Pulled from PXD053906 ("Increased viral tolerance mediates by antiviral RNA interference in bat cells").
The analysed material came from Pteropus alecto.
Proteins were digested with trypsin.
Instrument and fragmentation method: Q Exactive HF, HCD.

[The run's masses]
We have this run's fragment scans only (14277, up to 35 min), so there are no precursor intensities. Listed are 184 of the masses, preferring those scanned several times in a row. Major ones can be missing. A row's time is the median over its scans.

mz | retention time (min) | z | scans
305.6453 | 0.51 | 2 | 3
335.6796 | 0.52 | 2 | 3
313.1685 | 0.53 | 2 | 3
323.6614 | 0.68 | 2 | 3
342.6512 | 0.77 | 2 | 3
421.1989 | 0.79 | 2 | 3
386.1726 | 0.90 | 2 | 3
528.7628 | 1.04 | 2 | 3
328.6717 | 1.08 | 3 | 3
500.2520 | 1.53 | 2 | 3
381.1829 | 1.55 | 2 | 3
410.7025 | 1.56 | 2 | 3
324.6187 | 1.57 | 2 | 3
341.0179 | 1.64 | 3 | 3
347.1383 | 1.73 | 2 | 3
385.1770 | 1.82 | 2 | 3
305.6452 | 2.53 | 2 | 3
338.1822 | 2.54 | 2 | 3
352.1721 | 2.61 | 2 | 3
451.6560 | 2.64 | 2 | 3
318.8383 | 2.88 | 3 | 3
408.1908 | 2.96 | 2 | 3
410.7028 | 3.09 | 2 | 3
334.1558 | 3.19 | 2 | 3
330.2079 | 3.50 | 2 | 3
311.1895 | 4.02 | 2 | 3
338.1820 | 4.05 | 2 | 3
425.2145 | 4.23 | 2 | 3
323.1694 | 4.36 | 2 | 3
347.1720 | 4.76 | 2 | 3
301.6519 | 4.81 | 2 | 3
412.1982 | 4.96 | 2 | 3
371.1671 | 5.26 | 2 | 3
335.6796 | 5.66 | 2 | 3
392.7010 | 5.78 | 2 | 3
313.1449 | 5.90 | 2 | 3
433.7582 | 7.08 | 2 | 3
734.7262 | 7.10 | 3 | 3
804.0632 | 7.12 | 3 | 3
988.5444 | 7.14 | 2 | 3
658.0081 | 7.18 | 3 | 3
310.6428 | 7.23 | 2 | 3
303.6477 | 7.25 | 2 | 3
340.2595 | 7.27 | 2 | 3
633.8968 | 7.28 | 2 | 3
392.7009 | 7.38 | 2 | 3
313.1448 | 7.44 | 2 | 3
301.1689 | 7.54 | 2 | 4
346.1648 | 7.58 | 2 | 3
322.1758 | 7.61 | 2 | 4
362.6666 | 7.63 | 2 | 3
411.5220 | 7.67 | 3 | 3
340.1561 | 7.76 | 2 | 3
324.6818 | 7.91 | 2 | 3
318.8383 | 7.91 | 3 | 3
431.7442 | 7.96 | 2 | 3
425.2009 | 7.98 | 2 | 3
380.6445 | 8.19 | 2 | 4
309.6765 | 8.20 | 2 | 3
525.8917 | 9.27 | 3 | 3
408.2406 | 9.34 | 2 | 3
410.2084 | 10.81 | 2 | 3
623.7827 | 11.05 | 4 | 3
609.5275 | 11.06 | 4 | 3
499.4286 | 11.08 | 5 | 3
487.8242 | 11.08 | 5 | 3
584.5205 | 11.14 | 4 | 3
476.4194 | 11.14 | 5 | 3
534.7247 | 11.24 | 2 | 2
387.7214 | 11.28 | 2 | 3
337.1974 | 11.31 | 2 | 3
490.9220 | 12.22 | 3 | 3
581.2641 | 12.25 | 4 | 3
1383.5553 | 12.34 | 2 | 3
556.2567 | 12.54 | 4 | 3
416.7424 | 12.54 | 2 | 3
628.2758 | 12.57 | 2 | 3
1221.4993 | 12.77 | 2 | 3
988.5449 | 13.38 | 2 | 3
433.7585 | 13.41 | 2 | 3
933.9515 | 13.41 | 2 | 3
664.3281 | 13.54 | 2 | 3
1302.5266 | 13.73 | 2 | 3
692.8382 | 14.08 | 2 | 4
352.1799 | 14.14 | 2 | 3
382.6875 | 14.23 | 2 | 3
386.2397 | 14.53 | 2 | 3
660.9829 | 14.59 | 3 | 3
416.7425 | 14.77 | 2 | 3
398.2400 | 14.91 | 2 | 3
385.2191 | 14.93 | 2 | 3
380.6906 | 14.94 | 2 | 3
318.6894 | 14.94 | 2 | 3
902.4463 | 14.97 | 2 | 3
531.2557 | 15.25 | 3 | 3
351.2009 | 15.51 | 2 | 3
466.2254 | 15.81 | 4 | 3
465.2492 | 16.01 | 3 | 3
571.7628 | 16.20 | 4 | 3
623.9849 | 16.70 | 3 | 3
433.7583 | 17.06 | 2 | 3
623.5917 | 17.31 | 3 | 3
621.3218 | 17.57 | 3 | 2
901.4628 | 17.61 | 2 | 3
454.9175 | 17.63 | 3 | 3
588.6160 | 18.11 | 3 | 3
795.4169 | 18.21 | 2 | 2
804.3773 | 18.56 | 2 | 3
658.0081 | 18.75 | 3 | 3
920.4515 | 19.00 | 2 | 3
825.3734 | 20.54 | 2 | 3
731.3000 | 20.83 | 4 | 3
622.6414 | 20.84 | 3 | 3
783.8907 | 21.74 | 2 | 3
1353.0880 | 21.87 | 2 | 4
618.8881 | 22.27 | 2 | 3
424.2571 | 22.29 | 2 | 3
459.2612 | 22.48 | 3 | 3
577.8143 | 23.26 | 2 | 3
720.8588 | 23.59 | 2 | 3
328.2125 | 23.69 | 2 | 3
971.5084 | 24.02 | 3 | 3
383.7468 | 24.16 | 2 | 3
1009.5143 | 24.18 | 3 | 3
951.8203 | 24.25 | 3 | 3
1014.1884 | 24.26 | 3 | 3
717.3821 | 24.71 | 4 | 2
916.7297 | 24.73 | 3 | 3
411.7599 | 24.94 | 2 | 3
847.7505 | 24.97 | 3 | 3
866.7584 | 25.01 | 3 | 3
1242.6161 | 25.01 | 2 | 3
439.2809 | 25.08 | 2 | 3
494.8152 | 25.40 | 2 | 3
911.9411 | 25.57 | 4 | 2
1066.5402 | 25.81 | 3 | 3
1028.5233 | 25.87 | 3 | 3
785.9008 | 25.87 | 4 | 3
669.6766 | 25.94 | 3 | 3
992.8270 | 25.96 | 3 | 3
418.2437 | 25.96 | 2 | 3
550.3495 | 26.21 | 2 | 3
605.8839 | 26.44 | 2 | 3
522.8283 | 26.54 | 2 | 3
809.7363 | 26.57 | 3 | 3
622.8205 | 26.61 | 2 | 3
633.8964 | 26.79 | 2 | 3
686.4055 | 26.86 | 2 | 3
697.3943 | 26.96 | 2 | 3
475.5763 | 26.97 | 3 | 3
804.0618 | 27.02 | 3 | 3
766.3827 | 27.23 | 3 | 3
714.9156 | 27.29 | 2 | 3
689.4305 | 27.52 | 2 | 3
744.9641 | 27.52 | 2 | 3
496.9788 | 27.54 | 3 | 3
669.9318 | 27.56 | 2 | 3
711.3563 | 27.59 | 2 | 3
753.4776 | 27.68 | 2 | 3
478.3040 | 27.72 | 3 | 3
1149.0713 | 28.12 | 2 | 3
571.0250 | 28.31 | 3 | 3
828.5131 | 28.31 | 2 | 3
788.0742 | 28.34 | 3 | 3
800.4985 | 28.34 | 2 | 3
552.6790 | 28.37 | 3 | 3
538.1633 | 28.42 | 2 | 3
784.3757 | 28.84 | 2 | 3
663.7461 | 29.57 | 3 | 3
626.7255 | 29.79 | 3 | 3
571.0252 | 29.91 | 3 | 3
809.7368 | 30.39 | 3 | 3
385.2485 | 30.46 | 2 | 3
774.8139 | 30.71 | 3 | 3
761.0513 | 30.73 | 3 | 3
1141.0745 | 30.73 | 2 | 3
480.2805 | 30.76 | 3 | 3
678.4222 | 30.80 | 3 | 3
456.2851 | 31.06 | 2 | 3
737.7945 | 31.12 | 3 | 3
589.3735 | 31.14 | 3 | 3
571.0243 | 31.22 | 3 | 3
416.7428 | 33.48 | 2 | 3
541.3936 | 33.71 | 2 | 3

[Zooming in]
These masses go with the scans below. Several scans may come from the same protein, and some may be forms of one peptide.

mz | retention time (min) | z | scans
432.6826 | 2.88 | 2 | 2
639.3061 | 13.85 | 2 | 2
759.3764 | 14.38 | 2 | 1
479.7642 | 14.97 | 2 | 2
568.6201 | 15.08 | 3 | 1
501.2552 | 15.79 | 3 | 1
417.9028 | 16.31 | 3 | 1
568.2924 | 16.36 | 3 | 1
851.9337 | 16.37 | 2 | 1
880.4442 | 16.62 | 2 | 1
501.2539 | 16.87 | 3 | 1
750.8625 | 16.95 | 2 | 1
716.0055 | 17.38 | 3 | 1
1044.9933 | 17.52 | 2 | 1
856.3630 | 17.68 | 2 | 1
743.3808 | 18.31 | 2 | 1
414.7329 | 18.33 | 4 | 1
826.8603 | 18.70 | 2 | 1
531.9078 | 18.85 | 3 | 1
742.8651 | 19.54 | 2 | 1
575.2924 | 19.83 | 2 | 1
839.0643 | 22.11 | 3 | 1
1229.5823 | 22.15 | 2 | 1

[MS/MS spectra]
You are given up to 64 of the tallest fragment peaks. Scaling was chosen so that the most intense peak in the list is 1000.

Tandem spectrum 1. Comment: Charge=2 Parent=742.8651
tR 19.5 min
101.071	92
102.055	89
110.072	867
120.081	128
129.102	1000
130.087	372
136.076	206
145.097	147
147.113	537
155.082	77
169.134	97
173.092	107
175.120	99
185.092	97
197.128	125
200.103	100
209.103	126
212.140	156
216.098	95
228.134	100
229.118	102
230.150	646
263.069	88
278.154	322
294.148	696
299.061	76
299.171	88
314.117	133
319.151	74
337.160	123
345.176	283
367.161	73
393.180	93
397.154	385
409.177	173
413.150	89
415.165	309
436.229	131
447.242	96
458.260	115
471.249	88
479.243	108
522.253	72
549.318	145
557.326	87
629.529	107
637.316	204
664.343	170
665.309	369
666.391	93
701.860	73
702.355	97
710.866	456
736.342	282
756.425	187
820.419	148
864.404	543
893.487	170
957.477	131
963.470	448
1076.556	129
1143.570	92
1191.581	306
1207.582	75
Interpretation: [Gln->pyro-Glu]-QMATLHAQVIDM[Oxidation]K, very strong, 99%
From: Myosin-9 (PAL_GLEAN10015410, L5KG11)
Ion assignments: {"Q immonium": 101.071, "H immonium": 110.072, "y_1-H2O": 129.102, "y_1-NH3": 130.087, "internal-AT-CO": 145.097, "y_1": 147.113, "internal-AT-H2O": 155.082, "internal-AT": 173.092, "internal-AQ": 200.103, "internal-HA": 209.103, "internal-QV": 228.134, "internal-ID": 229.118, "y_2-CH4SO": 230.150, "internal-DM[Oxidation]": 263.069, "y_2": 294.148, "internal-AQV": 299.171, "b_3": 314.117, "internal-HAQ": 337.160, "y_3-CH4SO": 345.176, "b_4-H2O": 397.154, "y_3": 409.177, "b_4": 415.165, "internal-HAQV": 436.229, "y_8-CH4SO^2": 447.242, "y_4-CH4SO": 458.260, "y_8^2": 479.243, "y_4": 522.253, "y_5-CH4SO": 557.326, "a_6": 637.316, "b_6": 665.309, "precursor-CH4SO^2": 710.866, "b_7": 736.342, "y_7-CH4SO": 756.425, "y_7": 820.419, "b_8": 864.404, "y_8-CH4SO": 893.487, "y_8": 957.477, "b_9": 963.470, "b_10": 1076.556, "b_11": 1191.581}

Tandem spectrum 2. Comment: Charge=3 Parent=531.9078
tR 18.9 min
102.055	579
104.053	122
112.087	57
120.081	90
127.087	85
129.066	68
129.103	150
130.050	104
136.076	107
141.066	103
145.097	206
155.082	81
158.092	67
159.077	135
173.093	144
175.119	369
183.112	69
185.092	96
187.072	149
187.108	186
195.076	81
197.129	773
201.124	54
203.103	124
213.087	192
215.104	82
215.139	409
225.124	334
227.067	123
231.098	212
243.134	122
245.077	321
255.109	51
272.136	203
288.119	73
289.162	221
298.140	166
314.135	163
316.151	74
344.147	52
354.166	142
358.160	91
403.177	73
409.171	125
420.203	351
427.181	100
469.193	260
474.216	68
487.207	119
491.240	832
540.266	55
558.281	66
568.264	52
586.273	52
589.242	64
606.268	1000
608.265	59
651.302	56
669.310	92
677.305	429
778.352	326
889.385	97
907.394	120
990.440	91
Interpretation: ELEDVTETADAMNR, very strong, 99%
From: Myosin-9 (PAL_GLEAN10015410, L5KG11)
Ion assignments: {"a_1": 102.055, "M immonium": 104.053, "R-NH3 immonium": 112.087, "internal-TA-CO": 145.097, "internal-TA-H2O": 155.082, "y_1-NH3": 158.092, "internal-AD-CO": 159.077, "internal-TA": 173.093, "y_1": 175.119, "internal-VT-H2O": 183.112, "internal-AD": 187.072, "internal-DV-CO": 187.108, "internal-VT": 201.124, "internal-TE-CO": 203.103, "internal-TE-H2O": 213.087, "internal-DV": 215.104, "a_2": 215.139, "b_2-H2O": 225.124, "internal-ED-H2O": 227.067, "internal-TE": 231.098, "b_2": 243.134, "internal-ED": 245.077, "y_2-NH3": 272.136, "internal-TAD": 288.119, "y_2": 289.162, "internal-DVT-H2O": 298.140, "internal-DVT": 316.151, "internal-EDV": 344.147, "b_3-H2O": 354.166, "internal-LED": 358.160, "y_3-NH3": 403.177, "y_3": 420.203, "b_4-H2O": 469.193, "y_4-NH3": 474.216, "b_4": 487.207, "y_4": 491.240, "a_5": 558.281, "b_5-H2O": 568.264, "b_5": 586.273, "y_5-NH3": 589.242, "y_5": 606.268, "b_6-H2O": 669.310, "y_6": 677.305, "y_7": 778.352, "y_8-H2O": 889.385, "y_8": 907.394, "y_9-H2O": 990.440}

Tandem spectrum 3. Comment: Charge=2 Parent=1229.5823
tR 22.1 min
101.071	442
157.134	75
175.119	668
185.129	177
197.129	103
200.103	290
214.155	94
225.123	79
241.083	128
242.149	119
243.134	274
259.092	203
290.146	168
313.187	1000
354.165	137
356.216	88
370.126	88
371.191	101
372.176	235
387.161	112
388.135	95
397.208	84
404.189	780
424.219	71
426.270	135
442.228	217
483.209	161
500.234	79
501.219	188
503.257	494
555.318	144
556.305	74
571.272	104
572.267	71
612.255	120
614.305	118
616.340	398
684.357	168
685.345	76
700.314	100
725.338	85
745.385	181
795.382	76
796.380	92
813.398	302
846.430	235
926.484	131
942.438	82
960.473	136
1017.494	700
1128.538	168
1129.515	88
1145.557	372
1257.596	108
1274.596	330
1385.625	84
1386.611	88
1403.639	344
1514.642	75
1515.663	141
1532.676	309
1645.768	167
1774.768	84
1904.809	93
Interpretation: IAQLEEELEEEQGNTELVNDR, very strong, 99%
From: Myosin-9 (PAL_GLEAN10015410, L5KG11)
Ion assignments: {"Q immonium": 101.071, "a_2": 157.134, "y_1": 175.119, "b_2": 185.129, "internal-AQ": 200.103, "internal-QL-CO": 214.155, "internal-LE-H2O": 225.123, "internal-EE-H2O": 241.083, "internal-QL": 242.149, "internal-LE": 243.134, "internal-EE": 259.092, "y_2": 290.146, "b_3": 313.187, "internal-LEE-H2O": 354.165, "internal-EEE-H2O": 370.126, "internal-QLE": 371.191, "internal-LEE": 372.176, "y_3-NH3": 387.161, "internal-EEE": 388.135, "y_3": 404.189, "b_4": 426.270, "internal-AQLE": 442.228, "internal-QLEE": 500.234, "internal-LEEE": 501.219, "y_4": 503.257, "b_5": 555.318, "y_5": 616.340, "b_6": 684.357, "y_6": 745.385, "b_7-H2O": 795.382, "b_7": 813.398, "y_7": 846.430, "b_8": 926.484, "y_8": 960.473, "y_9": 1017.494, "y_10-NH3": 1128.538, "y_10": 1145.557, "y_11": 1274.596, "y_12-H2O": 1385.625, "y_12-NH3": 1386.611, "y_12": 1403.639, "y_13-NH3": 1515.663, "y_13": 1532.676, "y_14": 1645.768}

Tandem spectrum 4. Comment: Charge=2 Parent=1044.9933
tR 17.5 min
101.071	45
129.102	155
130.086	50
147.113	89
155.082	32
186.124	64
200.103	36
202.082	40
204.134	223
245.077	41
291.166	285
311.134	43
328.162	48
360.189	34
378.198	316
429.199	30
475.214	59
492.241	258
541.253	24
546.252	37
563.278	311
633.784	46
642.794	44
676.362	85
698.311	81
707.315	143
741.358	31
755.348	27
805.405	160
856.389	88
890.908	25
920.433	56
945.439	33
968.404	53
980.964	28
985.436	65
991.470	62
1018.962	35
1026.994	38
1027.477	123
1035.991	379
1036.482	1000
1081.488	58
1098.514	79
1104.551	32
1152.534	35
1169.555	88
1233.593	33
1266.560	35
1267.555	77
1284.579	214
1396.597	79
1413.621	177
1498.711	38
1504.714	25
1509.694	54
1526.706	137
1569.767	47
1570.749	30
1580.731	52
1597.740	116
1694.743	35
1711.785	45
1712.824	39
Interpretation: QAQQERDELADEIANSSGK, very strong, 99%
From: Myosin-9 (PAL_GLEAN10015410, L5KG11)
Ion assignments: {"a_1": 101.071, "y_1-H2O": 129.102, "y_1-NH3": 130.086, "y_1": 147.113, "y_2-H2O": 186.124, "b_2": 200.103, "internal-NS": 202.082, "y_2": 204.134, "internal-DE": 245.077, "y_3": 291.166, "b_3-NH3": 311.134, "b_3": 328.162, "y_4-H2O": 360.189, "y_4": 378.198, "internal-DELA": 429.199, "y_5-NH3": 475.214, "y_5": 492.241, "b_9-NH3^2": 541.253, "y_6-NH3": 546.252, "y_6": 563.278, "b_11-H2O^2": 633.784, "b_11^2": 642.794, "y_7": 676.362, "b_12-H2O^2": 698.311, "b_12^2": 707.315, "b_6": 741.358, "b_13-NH3^2": 755.348, "y_8": 805.405, "b_7": 856.389, "b_16-H2O^2": 890.908, "y_9": 920.433, "y_17^2": 945.439, "b_8-NH3": 968.404, "y_18^2": 980.964, "b_8": 985.436, "y_10": 991.470, "precursor-H2O^2": 1035.991, "precursor-NH3^2": 1036.482, "b_9-NH3": 1081.488, "b_9": 1098.514, "y_11": 1104.551, "b_10-NH3": 1152.534, "b_10": 1169.555, "y_12": 1233.593, "b_11-H2O": 1266.560, "b_11-NH3": 1267.555, "b_11": 1284.579, "b_12-NH3": 1396.597, "b_12": 1413.621, "a_13": 1498.711, "y_14": 1504.714, "b_13": 1526.706, "b_14-NH3": 1580.731, "b_14": 1597.740, "b_15": 1711.785}

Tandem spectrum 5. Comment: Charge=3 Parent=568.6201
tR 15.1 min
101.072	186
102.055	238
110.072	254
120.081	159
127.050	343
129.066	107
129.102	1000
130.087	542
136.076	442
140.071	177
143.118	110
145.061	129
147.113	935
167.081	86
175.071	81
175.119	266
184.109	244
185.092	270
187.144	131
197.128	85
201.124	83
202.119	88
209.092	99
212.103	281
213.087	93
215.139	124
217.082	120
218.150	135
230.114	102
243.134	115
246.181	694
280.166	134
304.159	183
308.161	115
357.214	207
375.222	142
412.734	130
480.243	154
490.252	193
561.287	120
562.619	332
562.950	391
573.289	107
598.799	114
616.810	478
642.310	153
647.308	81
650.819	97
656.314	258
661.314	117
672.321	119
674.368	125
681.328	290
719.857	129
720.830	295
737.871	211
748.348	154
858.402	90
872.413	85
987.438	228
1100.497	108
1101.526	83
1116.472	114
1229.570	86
Interpretation: QTLESERGELAN[Deamidated]EVK, very strong, 99%
From: Myosin-9 (PAL_GLEAN10015410, L5KG11)
Ion assignments: {"a_1": 101.072, "E immonium": 102.055, "y_1-H2O": 129.102, "y_1-NH3": 130.087, "y_1": 147.113, "internal-TL-CO": 187.144, "internal-TL-H2O": 197.128, "a_2": 202.119, "b_2-H2O": 212.103, "b_2-NH3": 213.087, "internal-TL": 215.139, "internal-ES": 217.082, "b_2": 230.114, "internal-LE": 243.134, "y_2": 246.181, "y_3-H2O": 357.214, "y_3": 375.222, "y_4": 490.252, "y_5": 561.287, "precursor-H2O^3": 562.619, "precursor-NH3^3": 562.950, "y_10^2": 573.289, "b_11-H2O^2": 598.799, "y_11^2": 616.810, "b_12-H2O^2": 656.314, "y_12-H2O^2": 672.321, "y_6": 674.368, "y_12^2": 681.328, "b_13-H2O^2": 720.830, "y_13^2": 737.871}

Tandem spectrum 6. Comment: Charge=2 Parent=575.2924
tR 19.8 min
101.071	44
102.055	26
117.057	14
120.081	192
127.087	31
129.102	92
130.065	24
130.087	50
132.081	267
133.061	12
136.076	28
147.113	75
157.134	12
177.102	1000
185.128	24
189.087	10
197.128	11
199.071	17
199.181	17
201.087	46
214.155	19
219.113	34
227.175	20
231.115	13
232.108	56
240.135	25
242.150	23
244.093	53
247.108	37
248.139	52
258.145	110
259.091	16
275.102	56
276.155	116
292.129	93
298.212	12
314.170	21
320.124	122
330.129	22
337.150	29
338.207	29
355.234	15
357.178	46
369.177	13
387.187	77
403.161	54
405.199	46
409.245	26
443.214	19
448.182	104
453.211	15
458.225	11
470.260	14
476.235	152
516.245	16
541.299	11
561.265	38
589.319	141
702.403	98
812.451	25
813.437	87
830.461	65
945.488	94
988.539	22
Interpretation: [Carbamidomethyl]-FDQLLAEEK, strong, 85%
From: Myosin-9 (PAL_GLEAN10015410, L5KG11)
Ion assignments: {"Q immonium": 101.071, "E immonium": 102.055, "F immonium": 120.081, "y_1-H2O": 129.102, "y_1-NH3": 130.087, "y_1": 147.113, "internal-LA-CO": 157.134, "a_1": 177.102, "internal-LA": 185.128, "internal-LL-CO": 199.181, "internal-AE": 201.087, "internal-QL-CO": 214.155, "internal-LL": 227.175, "internal-QL": 242.150, "internal-DQ": 244.093, "y_2-H2O": 258.145, "internal-EE": 259.091, "y_2": 276.155, "a_2": 292.129, "internal-LLA": 298.212, "internal-LAE": 314.170, "b_2": 320.124, "internal-AEE": 330.129, "internal-QLL": 355.234, "internal-DQL": 357.178, "y_3-H2O": 387.187, "y_3": 405.199, "internal-LAEE": 443.214, "b_3": 448.182, "y_4-H2O": 458.225, "internal-DQLL": 470.260, "y_4": 476.235, "b_4": 561.265, "y_5": 589.319, "y_6": 702.403, "y_7-H2O": 812.451, "y_7-NH3": 813.437, "y_7": 830.461, "y_8": 945.488}

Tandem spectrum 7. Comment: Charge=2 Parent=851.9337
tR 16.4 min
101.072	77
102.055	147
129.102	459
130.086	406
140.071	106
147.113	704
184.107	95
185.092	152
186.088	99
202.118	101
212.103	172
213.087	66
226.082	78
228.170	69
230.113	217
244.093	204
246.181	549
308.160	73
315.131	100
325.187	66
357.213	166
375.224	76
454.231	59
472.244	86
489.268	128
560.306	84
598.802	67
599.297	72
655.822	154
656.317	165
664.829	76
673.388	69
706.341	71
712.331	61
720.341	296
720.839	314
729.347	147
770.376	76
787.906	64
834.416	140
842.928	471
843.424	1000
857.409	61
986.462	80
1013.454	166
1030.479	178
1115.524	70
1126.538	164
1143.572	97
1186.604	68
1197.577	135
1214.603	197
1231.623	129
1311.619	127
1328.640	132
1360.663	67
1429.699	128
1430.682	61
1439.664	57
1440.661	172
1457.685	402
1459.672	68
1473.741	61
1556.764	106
Against scan 5, this peptide measures about 0.99 Da lighter. Recurring here: scan 5's b_2, y_1, y_2 and y_3. Moved by the same mass: that scan's y_4 to 489.268, y_5 to 560.306, y_6 to 673.388.
Interpretation: QTLESERGELANEVK, very strong, 99%
From: Myosin-9 (PAL_GLEAN10015410, L5KG11)
Ion assignments: {"a_1": 101.072, "E immonium": 102.055, "y_1-H2O": 129.102, "y_1-NH3": 130.086, "y_1": 147.113, "internal-AN": 186.088, "a_2": 202.118, "b_2-H2O": 212.103, "b_2-NH3": 213.087, "internal-NE-H2O": 226.082, "y_2-H2O": 228.170, "b_2": 230.113, "internal-NE": 244.093, "y_2": 246.181, "internal-ANE": 315.131, "b_3-H2O": 325.187, "y_3-H2O": 357.213, "y_3": 375.224, "b_4-H2O": 454.231, "b_4": 472.244, "y_4": 489.268, "y_5": 560.306, "b_11-H2O^2": 598.802, "b_11-NH3^2": 599.297, "b_12-H2O^2": 655.822, "b_12-NH3^2": 656.317, "b_12^2": 664.829, "y_6": 673.388, "b_13-H2O^2": 720.341, "b_13-NH3^2": 720.839, "b_13^2": 729.347, "b_14-NH3^2": 770.376, "y_14^2": 787.906, "precursor-H2O^2": 842.928, "precursor-NH3^2": 843.424, "b_9-NH3": 1013.454, "b_9": 1030.479, "b_10-NH3": 1126.538, "b_10": 1143.572, "a_11": 1186.604, "b_11-NH3": 1197.577, "b_11": 1214.603, "y_11": 1231.623, "b_12-NH3": 1311.619, "b_12": 1328.640, "y_12": 1360.663, "a_13": 1429.699, "b_13-H2O": 1439.664, "b_13-NH3": 1440.661, "b_13": 1457.685, "y_13": 1473.741, "b_14": 1556.764}

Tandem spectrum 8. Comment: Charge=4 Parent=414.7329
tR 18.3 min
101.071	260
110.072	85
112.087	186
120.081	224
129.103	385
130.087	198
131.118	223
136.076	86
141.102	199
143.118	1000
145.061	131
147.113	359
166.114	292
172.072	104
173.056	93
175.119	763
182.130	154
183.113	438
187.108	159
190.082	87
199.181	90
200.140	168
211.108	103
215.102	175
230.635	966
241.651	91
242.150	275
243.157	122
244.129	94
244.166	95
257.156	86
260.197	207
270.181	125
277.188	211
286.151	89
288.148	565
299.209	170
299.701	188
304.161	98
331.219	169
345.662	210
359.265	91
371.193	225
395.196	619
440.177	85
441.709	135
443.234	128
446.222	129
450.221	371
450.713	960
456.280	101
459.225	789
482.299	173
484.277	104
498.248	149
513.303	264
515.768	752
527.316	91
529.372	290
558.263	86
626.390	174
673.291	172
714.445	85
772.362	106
Interpretation: [Carbamidomethyl]-LKDVLLQVDDERR, weak, 50%; else LK[Carbamidomethyl]DVLLQVDDERR, very weak, 15%
The doubt is over which residue is modified.
From: Myosin-9 (PAL_GLEAN10015410, L5KG11), if the peptide is right
Ion assignments for the leading candidate: {"Q immonium": 101.071, "R-NH3 immonium": 112.087, "b_2-H2O^2": 141.102, "a_1": 143.118, "y_2^2": 166.114, "y_1": 175.119, "internal-DV-CO": 187.108, "internal-DV": 215.102, "y_3^2": 230.635, "internal-LQ": 242.150, "internal-KD": 244.129, "b_4^2": 257.156, "internal-ER": 286.151, "y_4^2": 288.148, "b_2": 299.209, "y_2": 331.219, "y_5^2": 345.662, "y_6^2": 395.196, "y_3-NH3": 443.234, "y_7-H2O^2": 450.221, "y_7-NH3^2": 450.713, "internal-KDVL": 456.280, "y_7^2": 459.225, "b_4": 513.303, "y_8^2": 515.768, "y_4-NH3": 558.263, "b_5": 626.390, "y_5-NH3": 673.291, "y_6-NH3": 772.362}

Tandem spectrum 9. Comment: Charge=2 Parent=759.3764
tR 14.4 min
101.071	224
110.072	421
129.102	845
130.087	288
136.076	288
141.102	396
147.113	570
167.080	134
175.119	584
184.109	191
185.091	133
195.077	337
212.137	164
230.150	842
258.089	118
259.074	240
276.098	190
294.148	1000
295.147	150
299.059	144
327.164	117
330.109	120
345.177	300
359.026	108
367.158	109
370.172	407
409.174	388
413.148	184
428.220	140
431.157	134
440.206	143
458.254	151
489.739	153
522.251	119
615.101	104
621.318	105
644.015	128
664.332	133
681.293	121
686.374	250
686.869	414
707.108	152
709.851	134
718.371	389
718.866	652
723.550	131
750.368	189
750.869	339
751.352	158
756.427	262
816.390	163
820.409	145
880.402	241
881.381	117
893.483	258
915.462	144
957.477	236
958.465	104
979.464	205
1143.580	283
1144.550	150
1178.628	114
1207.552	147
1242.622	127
Relative to scan 1, this peptide measures about 33.02 Da heavier. The peaks in common include scan 1's y_1, y_2, y_3, y_4, y_7 and y_8.
Interpretation: QM[Oxidation]ATLHAQVIDM[Oxidation]K, very strong, 99%
From: Myosin-9 (PAL_GLEAN10015410, L5KG11)
Ion assignments: {"a_1": 101.071, "H immonium": 110.072, "y_1-H2O": 129.102, "y_1-NH3": 130.087, "y_1": 147.113, "y_2-CH4SO": 230.150, "b_2-H2O": 258.089, "b_2-NH3": 259.074, "b_2": 276.098, "y_2": 294.148, "b_3-NH3": 330.109, "y_3-CH4SO": 345.177, "y_3": 409.174, "b_4-NH3": 431.157, "b_8-H2O^2": 440.206, "y_4-CH4SO": 458.254, "b_9-H2O^2": 489.739, "y_4": 522.251, "y_5": 621.318, "b_6-NH3": 681.293, "precursor-H2O^2": 750.368, "precursor-NH3^2": 750.869, "b_7-H2O": 751.352, "y_7": 820.409, "b_8-NH3": 880.402, "y_8-CH4SO": 893.483, "y_8": 957.477, "b_9-NH3": 979.464, "b_11-NH3": 1207.552, "y_11": 1242.622}

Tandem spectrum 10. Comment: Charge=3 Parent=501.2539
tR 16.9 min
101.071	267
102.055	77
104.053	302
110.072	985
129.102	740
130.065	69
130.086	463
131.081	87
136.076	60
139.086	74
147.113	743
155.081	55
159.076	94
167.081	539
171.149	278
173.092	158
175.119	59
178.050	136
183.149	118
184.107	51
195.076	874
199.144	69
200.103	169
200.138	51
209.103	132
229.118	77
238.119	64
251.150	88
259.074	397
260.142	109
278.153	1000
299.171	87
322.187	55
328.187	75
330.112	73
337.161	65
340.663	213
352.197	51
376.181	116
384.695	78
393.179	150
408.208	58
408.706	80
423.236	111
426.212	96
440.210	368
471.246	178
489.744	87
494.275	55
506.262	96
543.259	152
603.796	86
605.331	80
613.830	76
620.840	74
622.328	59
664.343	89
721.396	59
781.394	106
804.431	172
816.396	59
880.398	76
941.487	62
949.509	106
Relative to scan 9, the neutral mass is about 16.00 Da lighter. Recurring here: scan 9's y_1. Moved by the same mass: scan 9's y_2 to 278.153, y_3 to 393.179, y_4 to 506.262, y_5 to 605.331, y_8 to 941.487.
Interpretation: QM[Oxidation]ATLHAQVIDMK, very strong, 99%
From: Myosin-9 (PAL_GLEAN10015410, L5KG11)
Ion assignments: {"a_1": 101.071, "M immonium": 104.053, "H immonium": 110.072, "y_1-H2O": 129.102, "y_1-NH3": 130.086, "y_1": 147.113, "internal-AT-H2O": 155.081, "internal-AT": 173.092, "internal-AQ": 200.103, "internal-HA": 209.103, "internal-ID": 229.118, "internal-LH": 251.150, "b_2-NH3": 259.074, "y_2-H2O": 260.142, "y_2": 278.153, "internal-AQV": 299.171, "internal-LHA": 322.187, "internal-VID": 328.187, "b_3-NH3": 330.112, "internal-HAQ": 337.161, "b_6-H2O^2": 340.663, "internal-TLH": 352.197, "b_7-H2O^2": 376.181, "y_3": 393.179, "internal-ATLH": 423.236, "b_8-H2O^2": 440.210, "y_8^2": 471.246, "b_9-H2O^2": 489.744, "y_4": 506.262, "b_5-H2O": 543.259, "b_11-H2O^2": 603.796, "y_5": 605.331, "y_11^2": 613.830, "y_7": 804.431, "b_8-NH3": 880.398, "y_8": 941.487}

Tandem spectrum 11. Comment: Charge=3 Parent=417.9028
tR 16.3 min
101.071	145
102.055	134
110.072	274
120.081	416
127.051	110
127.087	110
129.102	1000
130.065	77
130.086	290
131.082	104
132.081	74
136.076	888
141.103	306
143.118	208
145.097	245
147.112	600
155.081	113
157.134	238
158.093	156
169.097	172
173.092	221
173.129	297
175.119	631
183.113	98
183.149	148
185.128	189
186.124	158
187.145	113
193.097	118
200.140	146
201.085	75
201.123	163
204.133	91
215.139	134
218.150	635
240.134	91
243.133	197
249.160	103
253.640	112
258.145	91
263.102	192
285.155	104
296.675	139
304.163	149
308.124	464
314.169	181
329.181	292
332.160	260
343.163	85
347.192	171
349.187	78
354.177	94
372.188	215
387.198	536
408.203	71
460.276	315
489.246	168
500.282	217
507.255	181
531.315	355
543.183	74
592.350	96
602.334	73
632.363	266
Interpretation: [Carbamidomethyl]-YKASITALEAK, moderate, 70%
From: Myosin-9 (PAL_GLEAN10015410, L5KG11), if the peptide is right
Ion assignments: {"E immonium": 102.055, "y_1-H2O": 129.102, "y_1-NH3": 130.086, "Y immonium": 136.076, "y_1": 147.112, "a_1": 193.097, "y_2-H2O": 200.140, "y_2-NH3": 201.123, "y_2": 218.150, "internal-ALE": 314.169, "y_3-H2O": 329.181, "b_2-NH3": 332.160, "y_3": 347.192, "b_2": 349.187, "y_4": 460.276, "b_4-H2O": 489.246, "b_4": 507.255, "y_5": 531.315, "b_5-H2O": 602.334, "y_6": 632.363}

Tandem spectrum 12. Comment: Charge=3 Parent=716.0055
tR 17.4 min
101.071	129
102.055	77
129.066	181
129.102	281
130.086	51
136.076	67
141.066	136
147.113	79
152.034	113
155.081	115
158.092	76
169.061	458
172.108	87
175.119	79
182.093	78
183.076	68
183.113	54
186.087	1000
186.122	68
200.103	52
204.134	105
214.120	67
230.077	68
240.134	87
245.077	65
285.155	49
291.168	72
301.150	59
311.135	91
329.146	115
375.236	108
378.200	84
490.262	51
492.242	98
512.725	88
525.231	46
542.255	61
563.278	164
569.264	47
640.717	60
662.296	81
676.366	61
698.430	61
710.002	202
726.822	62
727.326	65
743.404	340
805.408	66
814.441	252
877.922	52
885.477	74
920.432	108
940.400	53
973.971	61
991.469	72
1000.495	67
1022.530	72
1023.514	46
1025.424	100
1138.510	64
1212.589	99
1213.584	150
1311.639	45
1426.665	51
Interpretation: QAQQE[Carbamidomethyl]RDELADEIANSSGK, very weak, 30%; else QAQQERDE[Carbamidomethyl]LADEIANSSGK, very weak, 30%; else QAQQERD[Carbamidomethyl]ELADEIANSSGK, very weak, 15%
The doubt is over which residue is modified.
From: Myosin-9 (PAL_GLEAN10015410, L5KG11), if the peptide is right
Ion assignments for the leading candidate: {"a_1": 101.071, "E immonium": 102.055, "y_1-H2O": 129.102, "y_1-NH3": 130.086, "y_1": 147.113, "a_2": 172.108, "b_2-H2O": 182.093, "b_2-NH3": 183.076, "y_2-H2O": 186.122, "b_2": 200.103, "y_2": 204.134, "y_3": 291.168, "b_3-NH3": 311.135, "y_4": 378.200, "y_5": 492.242, "b_8-H2O^2": 512.725, "y_6": 563.278, "b_9-H2O^2": 569.264, "b_11-H2O^2": 662.296, "y_7": 676.366, "precursor-H2O^3": 710.002, "b_12-H2O^2": 726.822, "b_12-NH3^2": 727.326, "y_8": 805.408, "y_9": 920.432, "y_17^2": 973.971, "y_10": 991.469, "b_8-NH3": 1025.424, "b_9-NH3": 1138.510}

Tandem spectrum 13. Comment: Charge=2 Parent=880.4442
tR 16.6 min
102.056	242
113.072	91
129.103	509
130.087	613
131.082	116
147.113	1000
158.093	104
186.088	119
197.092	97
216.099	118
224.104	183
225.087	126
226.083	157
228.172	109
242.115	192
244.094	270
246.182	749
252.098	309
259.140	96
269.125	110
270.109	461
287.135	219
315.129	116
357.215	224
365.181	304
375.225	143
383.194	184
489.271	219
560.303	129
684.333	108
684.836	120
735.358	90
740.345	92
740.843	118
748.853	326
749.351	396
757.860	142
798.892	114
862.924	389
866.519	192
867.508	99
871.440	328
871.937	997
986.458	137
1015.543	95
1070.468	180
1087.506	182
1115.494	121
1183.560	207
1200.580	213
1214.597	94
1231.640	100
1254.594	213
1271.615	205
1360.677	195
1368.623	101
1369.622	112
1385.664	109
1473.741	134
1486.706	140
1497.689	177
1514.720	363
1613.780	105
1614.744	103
Relative to scan 7, the neutral mass is about 57.02 Da heavier. Shared peaks include that scan's y_1, y_2, y_3, y_4, y_5, y_11, y_12 and y_13. Moved by the same mass: that scan's b_2 to 287.135, b_9 to 1087.506, b_10 to 1200.580, b_11 to 1271.615, b_12 to 1385.664.
Interpretation: [Carbamidomethyl]-QTLESERGELANEVK, moderate, 70%
From: Myosin-9 (PAL_GLEAN10015410, L5KG11), if the peptide is right
Ion assignments: {"E immonium": 102.056, "y_1-H2O": 129.103, "y_1-NH3": 130.087, "y_1": 147.113, "a_1": 158.093, "b_1": 186.088, "internal-NE-CO": 216.099, "internal-NE-H2O": 226.083, "y_2-H2O": 228.172, "internal-NE": 244.094, "y_2": 246.182, "a_2": 259.140, "b_2-H2O": 269.125, "b_2-NH3": 270.109, "b_2": 287.135, "internal-ANE": 315.129, "y_3-H2O": 357.215, "y_3": 375.225, "b_3-NH3": 383.194, "y_4": 489.271, "y_5": 560.303, "b_12-H2O^2": 684.333, "b_12-NH3^2": 684.836, "b_13-H2O^2": 748.853, "b_13-NH3^2": 749.351, "b_13^2": 757.860, "b_14-NH3^2": 798.892, "precursor-H2O^2": 871.440, "precursor-NH3^2": 871.937, "y_9": 1015.543, "b_9-NH3": 1070.468, "b_9": 1087.506, "b_10-NH3": 1183.560, "b_10": 1200.580, "y_11-NH3": 1214.597, "y_11": 1231.640, "b_11-NH3": 1254.594, "b_11": 1271.615, "y_12": 1360.677, "b_12-NH3": 1368.623, "b_12-NH3 isotope": 1369.622, "b_12": 1385.664, "y_13": 1473.741, "b_13-NH3": 1497.689, "b_13": 1514.720, "b_14": 1613.780}

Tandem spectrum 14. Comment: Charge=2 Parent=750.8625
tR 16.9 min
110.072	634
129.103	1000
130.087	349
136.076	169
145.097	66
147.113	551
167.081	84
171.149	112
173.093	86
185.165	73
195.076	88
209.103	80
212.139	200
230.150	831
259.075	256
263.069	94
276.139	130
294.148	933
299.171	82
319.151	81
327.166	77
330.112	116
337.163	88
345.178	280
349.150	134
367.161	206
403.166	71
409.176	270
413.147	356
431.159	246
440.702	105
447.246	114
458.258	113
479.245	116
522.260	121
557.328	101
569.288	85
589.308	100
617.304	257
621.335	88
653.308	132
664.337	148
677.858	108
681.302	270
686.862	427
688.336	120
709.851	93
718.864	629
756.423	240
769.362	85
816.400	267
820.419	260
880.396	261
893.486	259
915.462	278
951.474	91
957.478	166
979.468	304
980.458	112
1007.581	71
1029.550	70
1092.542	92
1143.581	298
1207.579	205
Relative to scan 1, this peptide measures about 15.99 Da heavier. Shared peaks include that scan's y_1, y_2, y_3, y_4, y_7, y_8 and y_8^2. Moved by the same mass: that scan's b_3 to 330.112, b_4 to 431.159, b_6 to 681.302, b_8 to 880.396, b_9 to 979.468.
Interpretation: [Gln->pyro-Glu]-QM[Oxidation]ATLHAQVIDM[Oxidation]K, very strong, 99%
From: Myosin-9 (PAL_GLEAN10015410, L5KG11)
Ion assignments: {"H immonium": 110.072, "y_1-H2O": 129.103, "y_1-NH3": 130.087, "internal-AT-CO": 145.097, "y_1": 147.113, "internal-AT": 173.093, "b_2-CH4SO": 195.076, "internal-HA": 209.103, "y_2-CH4SO": 230.150, "b_2": 259.075, "internal-DM[Oxidation]": 263.069, "y_2-H2O": 276.139, "y_2": 294.148, "internal-AQV": 299.171, "b_3": 330.112, "internal-HAQ": 337.163, "y_3-CH4SO": 345.178, "b_4-CH4SO": 367.161, "a_4": 403.166, "y_3": 409.176, "b_4-H2O": 413.147, "b_4": 431.159, "b_8^2": 440.702, "y_8-CH4SO^2": 447.246, "y_4-CH4SO": 458.258, "y_8^2": 479.245, "y_4": 522.260, "y_5-CH4SO": 557.328, "b_6-CH4SO": 617.304, "a_6": 653.308, "b_6": 681.302, "precursor-CH4SO^2": 718.864, "y_7-CH4SO": 756.423, "b_8-CH4SO": 816.400, "y_7": 820.419, "b_8": 880.396, "y_8-CH4SO": 893.486, "a_9": 951.474, "y_8": 957.478, "b_9": 979.468, "b_10": 1092.542, "b_11-CH4SO": 1143.581, "b_11": 1207.579}

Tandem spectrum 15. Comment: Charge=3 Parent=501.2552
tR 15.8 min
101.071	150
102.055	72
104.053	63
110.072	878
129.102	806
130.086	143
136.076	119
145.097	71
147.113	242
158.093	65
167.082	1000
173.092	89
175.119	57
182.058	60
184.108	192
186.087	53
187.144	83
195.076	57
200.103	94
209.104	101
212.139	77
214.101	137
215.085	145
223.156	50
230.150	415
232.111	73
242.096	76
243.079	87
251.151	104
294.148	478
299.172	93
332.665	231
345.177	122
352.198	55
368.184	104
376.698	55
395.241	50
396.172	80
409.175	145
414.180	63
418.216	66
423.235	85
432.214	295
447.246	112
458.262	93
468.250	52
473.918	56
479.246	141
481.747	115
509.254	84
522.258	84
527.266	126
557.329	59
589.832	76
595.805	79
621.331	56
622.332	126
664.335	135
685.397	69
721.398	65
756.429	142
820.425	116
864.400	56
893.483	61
Relative to scan 9, this peptide measures about 15.99 Da lighter. Recurring here: that scan's y_1, y_2, y_3, y_4, y_5 and y_7.
Interpretation: QMATLHAQVIDM[Oxidation]K, very strong, 99%
From: Myosin-9 (PAL_GLEAN10015410, L5KG11)
Ion assignments: {"a_1": 101.071, "M immonium": 104.053, "H immonium": 110.072, "y_1-H2O": 129.102, "y_1-NH3": 130.086, "internal-AT-CO": 145.097, "y_1": 147.113, "internal-AT": 173.092, "internal-AQ": 200.103, "internal-HA": 209.104, "internal-LH-CO": 223.156, "y_2-CH4SO": 230.150, "a_2": 232.111, "b_2-H2O": 242.096, "b_2-NH3": 243.079, "internal-LH": 251.151, "y_2": 294.148, "internal-AQV": 299.172, "b_6-H2O^2": 332.665, "y_3-CH4SO": 345.177, "internal-TLH": 352.198, "b_7-H2O^2": 368.184, "y_3": 409.175, "b_4-H2O": 414.180, "internal-ATLH": 423.235, "b_8-H2O^2": 432.214, "y_8-CH4SO^2": 447.246, "y_4-CH4SO": 458.262, "y_8^2": 479.246, "b_9-H2O^2": 481.747, "y_4": 522.258, "b_5-H2O": 527.266, "y_5-CH4SO": 557.329, "b_11-H2O^2": 595.805, "y_5": 621.331, "y_7-CH4SO": 756.429, "y_7": 820.425, "b_8-NH3": 864.400, "y_8-CH4SO": 893.483}

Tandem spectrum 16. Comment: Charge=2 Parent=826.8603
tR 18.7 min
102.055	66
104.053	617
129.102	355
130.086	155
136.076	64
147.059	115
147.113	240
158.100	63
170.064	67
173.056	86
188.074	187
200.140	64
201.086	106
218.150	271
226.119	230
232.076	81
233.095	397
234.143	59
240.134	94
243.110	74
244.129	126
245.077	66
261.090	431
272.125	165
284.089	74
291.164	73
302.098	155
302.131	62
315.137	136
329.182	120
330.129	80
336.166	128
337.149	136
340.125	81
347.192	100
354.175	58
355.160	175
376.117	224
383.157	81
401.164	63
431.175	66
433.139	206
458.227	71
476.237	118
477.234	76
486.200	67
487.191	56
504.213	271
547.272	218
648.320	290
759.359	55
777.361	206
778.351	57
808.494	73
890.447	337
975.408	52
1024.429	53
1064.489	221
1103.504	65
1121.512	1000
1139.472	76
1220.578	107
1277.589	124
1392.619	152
Interpretation: MEDGVGC[Propionamide]LETAEEAK, strong, 90%
From: Myosin-9 (PAL_GLEAN10015410, L5KG11)
Ion assignments: {"E immonium": 102.055, "M immonium": 104.053, "y_1-H2O": 129.102, "y_1-NH3": 130.086, "y_1": 147.113, "internal-DG": 173.056, "y_2-H2O": 200.140, "internal-AE": 201.086, "y_2": 218.150, "internal-GC[Propionamide]": 232.076, "a_2": 233.095, "internal-ED": 245.077, "b_2": 261.090, "internal-DGV": 272.125, "internal-EDG-H2O": 284.089, "internal-EDG": 302.098, "y_3-H2O": 329.182, "internal-AEE": 330.129, "y_3": 347.192, "b_3": 376.117, "internal-EDGV": 401.164, "internal-ETAE": 431.175, "b_4": 433.139, "y_4-H2O": 458.227, "y_4": 476.237, "y_5": 547.272, "y_6": 648.320, "y_7-H2O": 759.359, "y_7": 777.361, "y_8": 890.447, "y_9": 1064.489, "y_10-H2O": 1103.504, "y_10": 1121.512, "y_11": 1220.578, "y_13": 1392.619}

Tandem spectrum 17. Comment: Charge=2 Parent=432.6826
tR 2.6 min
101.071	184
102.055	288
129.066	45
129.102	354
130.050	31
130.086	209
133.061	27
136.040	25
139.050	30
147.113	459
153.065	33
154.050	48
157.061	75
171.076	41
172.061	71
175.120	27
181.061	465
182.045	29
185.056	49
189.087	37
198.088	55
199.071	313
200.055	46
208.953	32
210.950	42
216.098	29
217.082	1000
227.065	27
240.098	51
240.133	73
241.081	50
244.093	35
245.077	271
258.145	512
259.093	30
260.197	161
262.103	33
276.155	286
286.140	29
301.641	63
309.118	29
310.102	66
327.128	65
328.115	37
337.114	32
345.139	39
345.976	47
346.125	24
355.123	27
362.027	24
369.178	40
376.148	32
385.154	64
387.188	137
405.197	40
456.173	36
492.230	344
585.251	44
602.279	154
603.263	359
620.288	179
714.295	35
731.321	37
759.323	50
Interpretation: DEQSEEK, very strong, 99%
From: Myosin-9 (PAL_GLEAN10015410, L5KG11)
Ion assignments: {"Q immonium": 101.071, "E immonium": 102.055, "y_1-H2O": 129.102, "y_1-NH3": 130.086, "y_1": 147.113, "internal-QS-H2O": 198.088, "internal-QS": 216.098, "a_2": 217.082, "b_2-H2O": 227.065, "internal-EE-H2O": 241.081, "b_2": 245.077, "y_2-H2O": 258.145, "internal-EE": 259.093, "y_2": 276.155, "y_5-H2O^2": 301.641, "internal-SEE-H2O": 328.115, "a_3": 345.139, "internal-SEE": 346.125, "b_3-H2O": 355.123, "y_3-H2O": 387.188, "y_3": 405.197, "y_4": 492.230, "y_5-H2O": 602.279, "y_5-NH3": 603.263, "y_5": 620.288, "y_6-H2O": 731.321}

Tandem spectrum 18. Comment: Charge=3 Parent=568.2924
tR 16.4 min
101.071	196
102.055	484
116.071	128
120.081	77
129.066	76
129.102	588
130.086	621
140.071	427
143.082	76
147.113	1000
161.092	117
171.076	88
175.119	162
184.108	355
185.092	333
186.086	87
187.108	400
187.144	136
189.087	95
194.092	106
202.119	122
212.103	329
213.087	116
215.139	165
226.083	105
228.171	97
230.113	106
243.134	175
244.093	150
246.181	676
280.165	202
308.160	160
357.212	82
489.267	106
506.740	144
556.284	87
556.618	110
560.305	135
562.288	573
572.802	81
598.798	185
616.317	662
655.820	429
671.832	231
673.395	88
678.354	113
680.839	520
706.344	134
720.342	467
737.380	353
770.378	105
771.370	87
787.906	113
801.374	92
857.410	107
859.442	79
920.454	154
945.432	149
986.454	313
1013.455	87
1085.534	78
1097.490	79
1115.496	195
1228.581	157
Same neutral mass as scan 7, in a different charge state and at about the same time. Shared peaks include that scan's b_2, y_1, y_2, y_4, y_5, y_6 and y_14^2.
Interpretation: QTLESERGELANEVK, very strong, 99%
From: Myosin-9 (PAL_GLEAN10015410, L5KG11)
Ion assignments: {"a_1": 101.071, "E immonium": 102.055, "y_1-H2O": 129.102, "y_1-NH3": 130.086, "y_1": 147.113, "internal-AN": 186.086, "internal-TL-CO": 187.144, "a_2": 202.119, "b_2-H2O": 212.103, "b_2-NH3": 213.087, "internal-TL": 215.139, "internal-NE-H2O": 226.083, "y_2-H2O": 228.171, "b_2": 230.113, "internal-LE": 243.134, "internal-NE": 244.093, "y_2": 246.181, "y_3-H2O": 357.212, "y_4": 489.267, "b_9-H2O^2": 506.740, "y_5": 560.305, "precursor-H2O^3": 562.288, "y_10^2": 572.802, "b_11-H2O^2": 598.798, "y_11^2": 616.317, "b_12-H2O^2": 655.820, "y_12-H2O^2": 671.832, "y_6": 673.395, "y_12^2": 680.839, "b_13-H2O^2": 720.342, "y_13^2": 737.380, "y_14^2": 787.906, "b_9-NH3": 1013.455}

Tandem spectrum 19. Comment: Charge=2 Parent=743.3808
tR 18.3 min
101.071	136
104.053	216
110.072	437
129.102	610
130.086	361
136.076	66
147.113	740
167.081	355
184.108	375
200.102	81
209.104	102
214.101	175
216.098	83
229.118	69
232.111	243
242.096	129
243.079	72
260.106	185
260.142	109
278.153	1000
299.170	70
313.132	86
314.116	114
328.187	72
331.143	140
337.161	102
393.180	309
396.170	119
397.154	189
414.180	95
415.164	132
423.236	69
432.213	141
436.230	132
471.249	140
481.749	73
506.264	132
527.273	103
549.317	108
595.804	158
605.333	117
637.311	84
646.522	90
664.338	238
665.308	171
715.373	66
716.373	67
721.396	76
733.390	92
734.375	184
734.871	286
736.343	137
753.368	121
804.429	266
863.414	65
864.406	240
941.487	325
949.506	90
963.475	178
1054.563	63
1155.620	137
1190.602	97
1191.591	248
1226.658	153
Compared with scan 10, the neutral mass is about 15.99 Da lighter. The peaks in common include scan 10's y_1, y_2, y_3, y_4, y_5, y_7, y_8 and y_8^2.
Interpretation: QMATLHAQVIDMK, very strong, 99%
From: Myosin-9 (PAL_GLEAN10015410, L5KG11)
Ion assignments: {"a_1": 101.071, "M immonium": 104.053, "H immonium": 110.072, "y_1-H2O": 129.102, "y_1-NH3": 130.086, "y_1": 147.113, "internal-AQ": 200.102, "internal-HA": 209.104, "internal-ID": 229.118, "a_2": 232.111, "b_2-H2O": 242.096, "b_2-NH3": 243.079, "b_2": 260.106, "y_2-H2O": 260.142, "y_2": 278.153, "internal-AQV": 299.170, "b_3-H2O": 313.132, "b_3-NH3": 314.116, "internal-VID": 328.187, "b_3": 331.143, "internal-HAQ": 337.161, "y_3": 393.180, "b_4-H2O": 414.180, "b_4-NH3": 415.164, "internal-ATLH": 423.236, "b_8-H2O^2": 432.213, "internal-HAQV": 436.230, "y_8^2": 471.249, "b_9-H2O^2": 481.749, "y_4": 506.264, "b_11-H2O^2": 595.804, "y_5": 605.333, "b_6-NH3": 665.308, "y_6": 733.390, "precursor-H2O^2": 734.375, "precursor-NH3^2": 734.871, "b_7-NH3": 736.343, "b_7": 753.368, "y_7": 804.429, "b_8-H2O": 863.414, "b_8-NH3": 864.406, "y_8": 941.487, "b_9-NH3": 963.475, "y_9": 1054.563, "y_10": 1155.620, "b_11-H2O": 1190.602, "b_11-NH3": 1191.591, "y_11": 1226.658}

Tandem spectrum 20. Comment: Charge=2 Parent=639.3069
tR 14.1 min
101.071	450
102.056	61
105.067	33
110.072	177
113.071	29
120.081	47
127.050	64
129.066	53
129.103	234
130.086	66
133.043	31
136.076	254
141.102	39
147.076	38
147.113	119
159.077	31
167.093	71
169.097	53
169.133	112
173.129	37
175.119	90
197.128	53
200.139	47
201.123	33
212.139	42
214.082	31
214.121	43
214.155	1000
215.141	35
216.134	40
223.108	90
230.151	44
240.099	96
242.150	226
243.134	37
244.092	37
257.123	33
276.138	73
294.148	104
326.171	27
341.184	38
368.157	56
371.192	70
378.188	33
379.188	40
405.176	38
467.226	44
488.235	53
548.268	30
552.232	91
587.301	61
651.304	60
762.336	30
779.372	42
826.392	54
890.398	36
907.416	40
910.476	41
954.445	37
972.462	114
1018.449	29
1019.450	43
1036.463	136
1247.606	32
Interpretation: [Carbamidomethyl]-ALEQQVEEM[Oxidation]K, strong, 85%
From: Myosin-9 (PAL_GLEAN10015410, L5KG11)
Ion assignments: {"a_1": 101.071, "E immonium": 102.056, "b_1": 129.066, "y_1-H2O": 129.103, "y_1-NH3": 130.086, "y_1": 147.113, "a_2": 214.155, "internal-LE-CO": 215.141, "y_2-CH4SO": 230.151, "b_2": 242.150, "internal-LE": 243.134, "internal-QQ": 257.123, "y_2-H2O": 276.138, "y_2": 294.148, "b_3": 371.192, "y_3-H2O": 405.176, "y_4-CH4SO": 488.235, "y_4": 552.232, "y_5-CH4SO": 587.301, "y_5": 651.304, "y_6-NH3": 762.336, "y_7-NH3": 890.398, "y_7": 907.416, "y_8-CH4SO": 972.462, "y_8-H2O": 1018.449, "y_8": 1036.463}

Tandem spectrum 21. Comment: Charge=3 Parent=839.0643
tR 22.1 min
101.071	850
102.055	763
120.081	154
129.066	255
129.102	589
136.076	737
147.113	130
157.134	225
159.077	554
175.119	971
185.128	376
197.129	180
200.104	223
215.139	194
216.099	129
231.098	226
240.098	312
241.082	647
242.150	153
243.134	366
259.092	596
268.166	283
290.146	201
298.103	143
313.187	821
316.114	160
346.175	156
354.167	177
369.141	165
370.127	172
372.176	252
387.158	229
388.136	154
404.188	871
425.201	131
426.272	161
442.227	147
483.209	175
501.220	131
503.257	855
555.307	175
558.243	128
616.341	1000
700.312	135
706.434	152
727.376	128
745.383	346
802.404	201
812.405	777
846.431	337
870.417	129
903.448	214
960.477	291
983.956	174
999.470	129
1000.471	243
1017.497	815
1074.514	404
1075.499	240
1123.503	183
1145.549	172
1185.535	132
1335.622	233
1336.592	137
Interpretation: IAQLEE[Carbamidomethyl]ELEEEQGNTELVNDR, very weak, 30%; else IAQLEEE[Carbamidomethyl]LEEEQGNTELVNDR, very weak, 30%; else IAQLE[Carbamidomethyl]EELEEEQGNTELVNDR, very weak, 10%
The doubt is over which residue is modified.
From: Myosin-9 (PAL_GLEAN10015410, L5KG11), if the peptide is right
Ion assignments for the leading candidate: {"Q immonium": 101.071, "E immonium": 102.055, "a_2": 157.134, "y_1": 175.119, "b_2": 185.128, "internal-AQ": 200.104, "internal-LE-CO": 215.139, "internal-NT": 216.099, "internal-TE": 231.098, "internal-EE-H2O": 241.082, "internal-QL": 242.150, "internal-LE": 243.134, "internal-EE": 259.092, "y_2": 290.146, "internal-EE[Carbamidomethyl]-H2O": 298.103, "b_3": 313.187, "internal-EE[Carbamidomethyl]": 316.114, "internal-ELE-H2O": 354.167, "internal-EEE-H2O": 370.127, "internal-ELE": 372.176, "y_3-NH3": 387.158, "internal-EEE": 388.136, "y_3": 404.188, "b_4": 426.272, "internal-AQLE": 442.227, "internal-ELEE": 501.220, "y_4": 503.257, "internal-LEE[Carbamidomethyl]E": 558.243, "y_5": 616.341, "y_6-H2O": 727.376, "y_6": 745.383, "y_7": 846.431, "b_7": 870.417, "y_8": 960.477, "y_9-NH3": 1000.471, "y_9": 1017.497, "y_10": 1145.549}

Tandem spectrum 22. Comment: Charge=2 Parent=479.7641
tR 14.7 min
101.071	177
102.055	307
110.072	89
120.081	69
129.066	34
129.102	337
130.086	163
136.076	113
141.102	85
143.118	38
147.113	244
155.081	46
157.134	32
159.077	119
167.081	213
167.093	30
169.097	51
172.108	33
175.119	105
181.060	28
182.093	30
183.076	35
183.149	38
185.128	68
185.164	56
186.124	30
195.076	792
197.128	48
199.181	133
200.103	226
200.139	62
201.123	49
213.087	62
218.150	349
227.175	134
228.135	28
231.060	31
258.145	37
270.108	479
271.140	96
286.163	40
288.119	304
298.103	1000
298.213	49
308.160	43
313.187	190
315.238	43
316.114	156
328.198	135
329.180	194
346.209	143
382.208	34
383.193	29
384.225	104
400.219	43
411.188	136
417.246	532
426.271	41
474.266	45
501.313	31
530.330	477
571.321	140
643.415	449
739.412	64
Interpretation: EE[Carbamidomethyl]ILAQAK, very weak, 35%; else [Carbamidomethyl]-EEILAQAK, very weak, 30%; else E[Carbamidomethyl]EILAQAK, very weak, 10%
The doubt is over which residue is modified.
From: Myosin-9 (PAL_GLEAN10015410, L5KG11), if the peptide is right
Ion assignments for the leading candidate: {"Q immonium": 101.071, "a_1": 102.055, "y_1-H2O": 129.102, "y_1-NH3": 130.086, "y_1": 147.113, "internal-LA-CO": 157.134, "internal-AQ-CO": 172.108, "internal-LA": 185.128, "internal-IL-CO": 199.181, "internal-AQ": 200.103, "y_2-H2O": 200.139, "y_2-NH3": 201.123, "y_2": 218.150, "internal-IL": 227.175, "internal-AQA": 271.140, "a_2": 288.119, "b_2-H2O": 298.103, "internal-ILA": 298.213, "internal-LAQ": 313.187, "b_2": 316.114, "y_3-H2O": 328.198, "y_3-NH3": 329.180, "y_3": 346.209, "internal-LAQA": 384.225, "y_4-NH3": 400.219, "b_3-H2O": 411.188, "y_4": 417.246, "internal-ILAQ": 426.271, "y_5": 530.330, "y_6": 643.415}

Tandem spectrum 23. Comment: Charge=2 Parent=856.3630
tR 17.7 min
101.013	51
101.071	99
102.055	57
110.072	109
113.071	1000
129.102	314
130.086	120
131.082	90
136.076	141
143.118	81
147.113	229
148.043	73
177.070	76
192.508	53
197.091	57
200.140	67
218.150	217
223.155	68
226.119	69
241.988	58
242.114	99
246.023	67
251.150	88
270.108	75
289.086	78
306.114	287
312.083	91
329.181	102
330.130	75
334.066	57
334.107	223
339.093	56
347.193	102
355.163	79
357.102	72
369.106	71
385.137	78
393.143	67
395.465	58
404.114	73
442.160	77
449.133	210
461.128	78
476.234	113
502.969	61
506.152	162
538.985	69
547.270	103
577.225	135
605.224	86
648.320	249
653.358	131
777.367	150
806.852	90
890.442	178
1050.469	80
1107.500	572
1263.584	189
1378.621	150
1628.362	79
Against scan 16, the neutral mass is about 59.01 Da heavier. Shared peaks include that scan's y_1, y_2, y_3, y_4, y_5, y_6, y_7 and y_8.
Interpretation: [Carbamidomethyl]-M[Oxidation]EDGVGC[Carbamidomethyl]LETAEEAK, weak, 55%; else M[Oxidation]E[Carbamidomethyl]DGVGC[Carbamidomethyl]LETAEEAK, very weak, 20%
The doubt is over which residue is modified.
From: Myosin-9 (PAL_GLEAN10015410, L5KG11), if the peptide is right
Ion assignments for the leading candidate: {"E immonium": 102.055, "y_1-H2O": 129.102, "y_1-NH3": 130.086, "y_1": 147.113, "a_1": 177.070, "y_2-H2O": 200.140, "y_2": 218.150, "b_2-CH4SO": 270.108, "a_2": 306.114, "y_3-H2O": 329.181, "internal-AEE": 330.130, "b_2": 334.107, "y_3": 347.193, "b_3-CH4SO": 385.137, "b_4-CH4SO": 442.160, "b_3": 449.133, "y_4": 476.234, "b_4": 506.152, "y_5": 547.270, "a_5": 577.225, "b_5": 605.224, "y_6": 648.320, "y_7": 777.367, "y_8": 890.442, "y_9": 1050.469, "y_10": 1107.500, "y_12": 1263.584, "y_13": 1378.621}

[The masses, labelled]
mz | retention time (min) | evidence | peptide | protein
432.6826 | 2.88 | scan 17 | DEQSEEK | Myosin-9 (L5KG11)
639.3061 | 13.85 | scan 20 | [Carbamidomethyl]-ALEQQVEEM[Oxidation]K | Myosin-9 (L5KG11)
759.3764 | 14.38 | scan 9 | QM[Oxidation]ATLHAQVIDM[Oxidation]K | Myosin-9 (L5KG11)
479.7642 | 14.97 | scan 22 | EE[Carbamidomethyl]ILAQAK (only a guess) | Myosin-9 (L5KG11), if the peptide is right
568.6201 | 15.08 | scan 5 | QTLESERGELAN[Deamidated]EVK | Myosin-9 (L5KG11)
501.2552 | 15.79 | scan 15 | QMATLHAQVIDM[Oxidation]K | Myosin-9 (L5KG11)
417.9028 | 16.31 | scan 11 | [Carbamidomethyl]-YKASITALEAK (uncertain) | Myosin-9 (L5KG11), if the peptide is right
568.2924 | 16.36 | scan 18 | QTLESERGELANEVK | Myosin-9 (L5KG11)
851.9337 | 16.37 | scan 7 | QTLESERGELANEVK | Myosin-9 (L5KG11)
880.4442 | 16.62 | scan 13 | [Carbamidomethyl]-QTLESERGELANEVK (uncertain) | Myosin-9 (L5KG11), if the peptide is right
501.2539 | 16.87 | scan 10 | QM[Oxidation]ATLHAQVIDMK | Myosin-9 (L5KG11)
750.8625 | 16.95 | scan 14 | [Gln->pyro-Glu]-QM[Oxidation]ATLHAQVIDM[Oxidation]K | Myosin-9 (L5KG11)
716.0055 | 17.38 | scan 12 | QAQQE[Carbamidomethyl]RDELADEIANSSGK (only a guess) | Myosin-9 (L5KG11), if the peptide is right
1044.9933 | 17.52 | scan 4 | QAQQERDELADEIANSSGK | Myosin-9 (L5KG11)
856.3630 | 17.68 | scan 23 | [Carbamidomethyl]-M[Oxidation]EDGVGC[Carbamidomethyl]LETAEEAK (uncertain) | Myosin-9 (L5KG11), if the peptide is right
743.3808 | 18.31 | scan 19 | QMATLHAQVIDMK | Myosin-9 (L5KG11)
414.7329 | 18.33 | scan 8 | [Carbamidomethyl]-LKDVLLQVDDERR (uncertain) | Myosin-9 (L5KG11), if the peptide is right
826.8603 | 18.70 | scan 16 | MEDGVGC[Propionamide]LETAEEAK | Myosin-9 (L5KG11)
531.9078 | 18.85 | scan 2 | ELEDVTETADAMNR | Myosin-9 (L5KG11)
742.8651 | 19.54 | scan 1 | [Gln->pyro-Glu]-QMATLHAQVIDM[Oxidation]K | Myosin-9 (L5KG11)
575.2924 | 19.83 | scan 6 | [Carbamidomethyl]-FDQLLAEEK | Myosin-9 (L5KG11)
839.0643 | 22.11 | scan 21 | IAQLEE[Carbamidomethyl]ELEEEQGNTELVNDR (only a guess) | Myosin-9 (L5KG11), if the peptide is right
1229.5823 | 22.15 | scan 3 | IAQLEEELEEEQGNTELVNDR | Myosin-9 (L5KG11)

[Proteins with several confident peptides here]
- Scans 1, 2, 3, 4, 5, 6, 7, 9, 10, 14, 15, 16, 17, 18, 19 and 20: 9 peptides of Myosin-9 (PAL_GLEAN10015410, L5KG11). These scans cover residues 1241-1255, 1379-1391, 1394-1408, 1467-1475, 1550-1559, 1598-1604, 1719-1737, 1752-1772 and 1920-1933 of its 1981 residues. Scans 8, 11, 12, 13, 21, 22 and 23 may belong here too.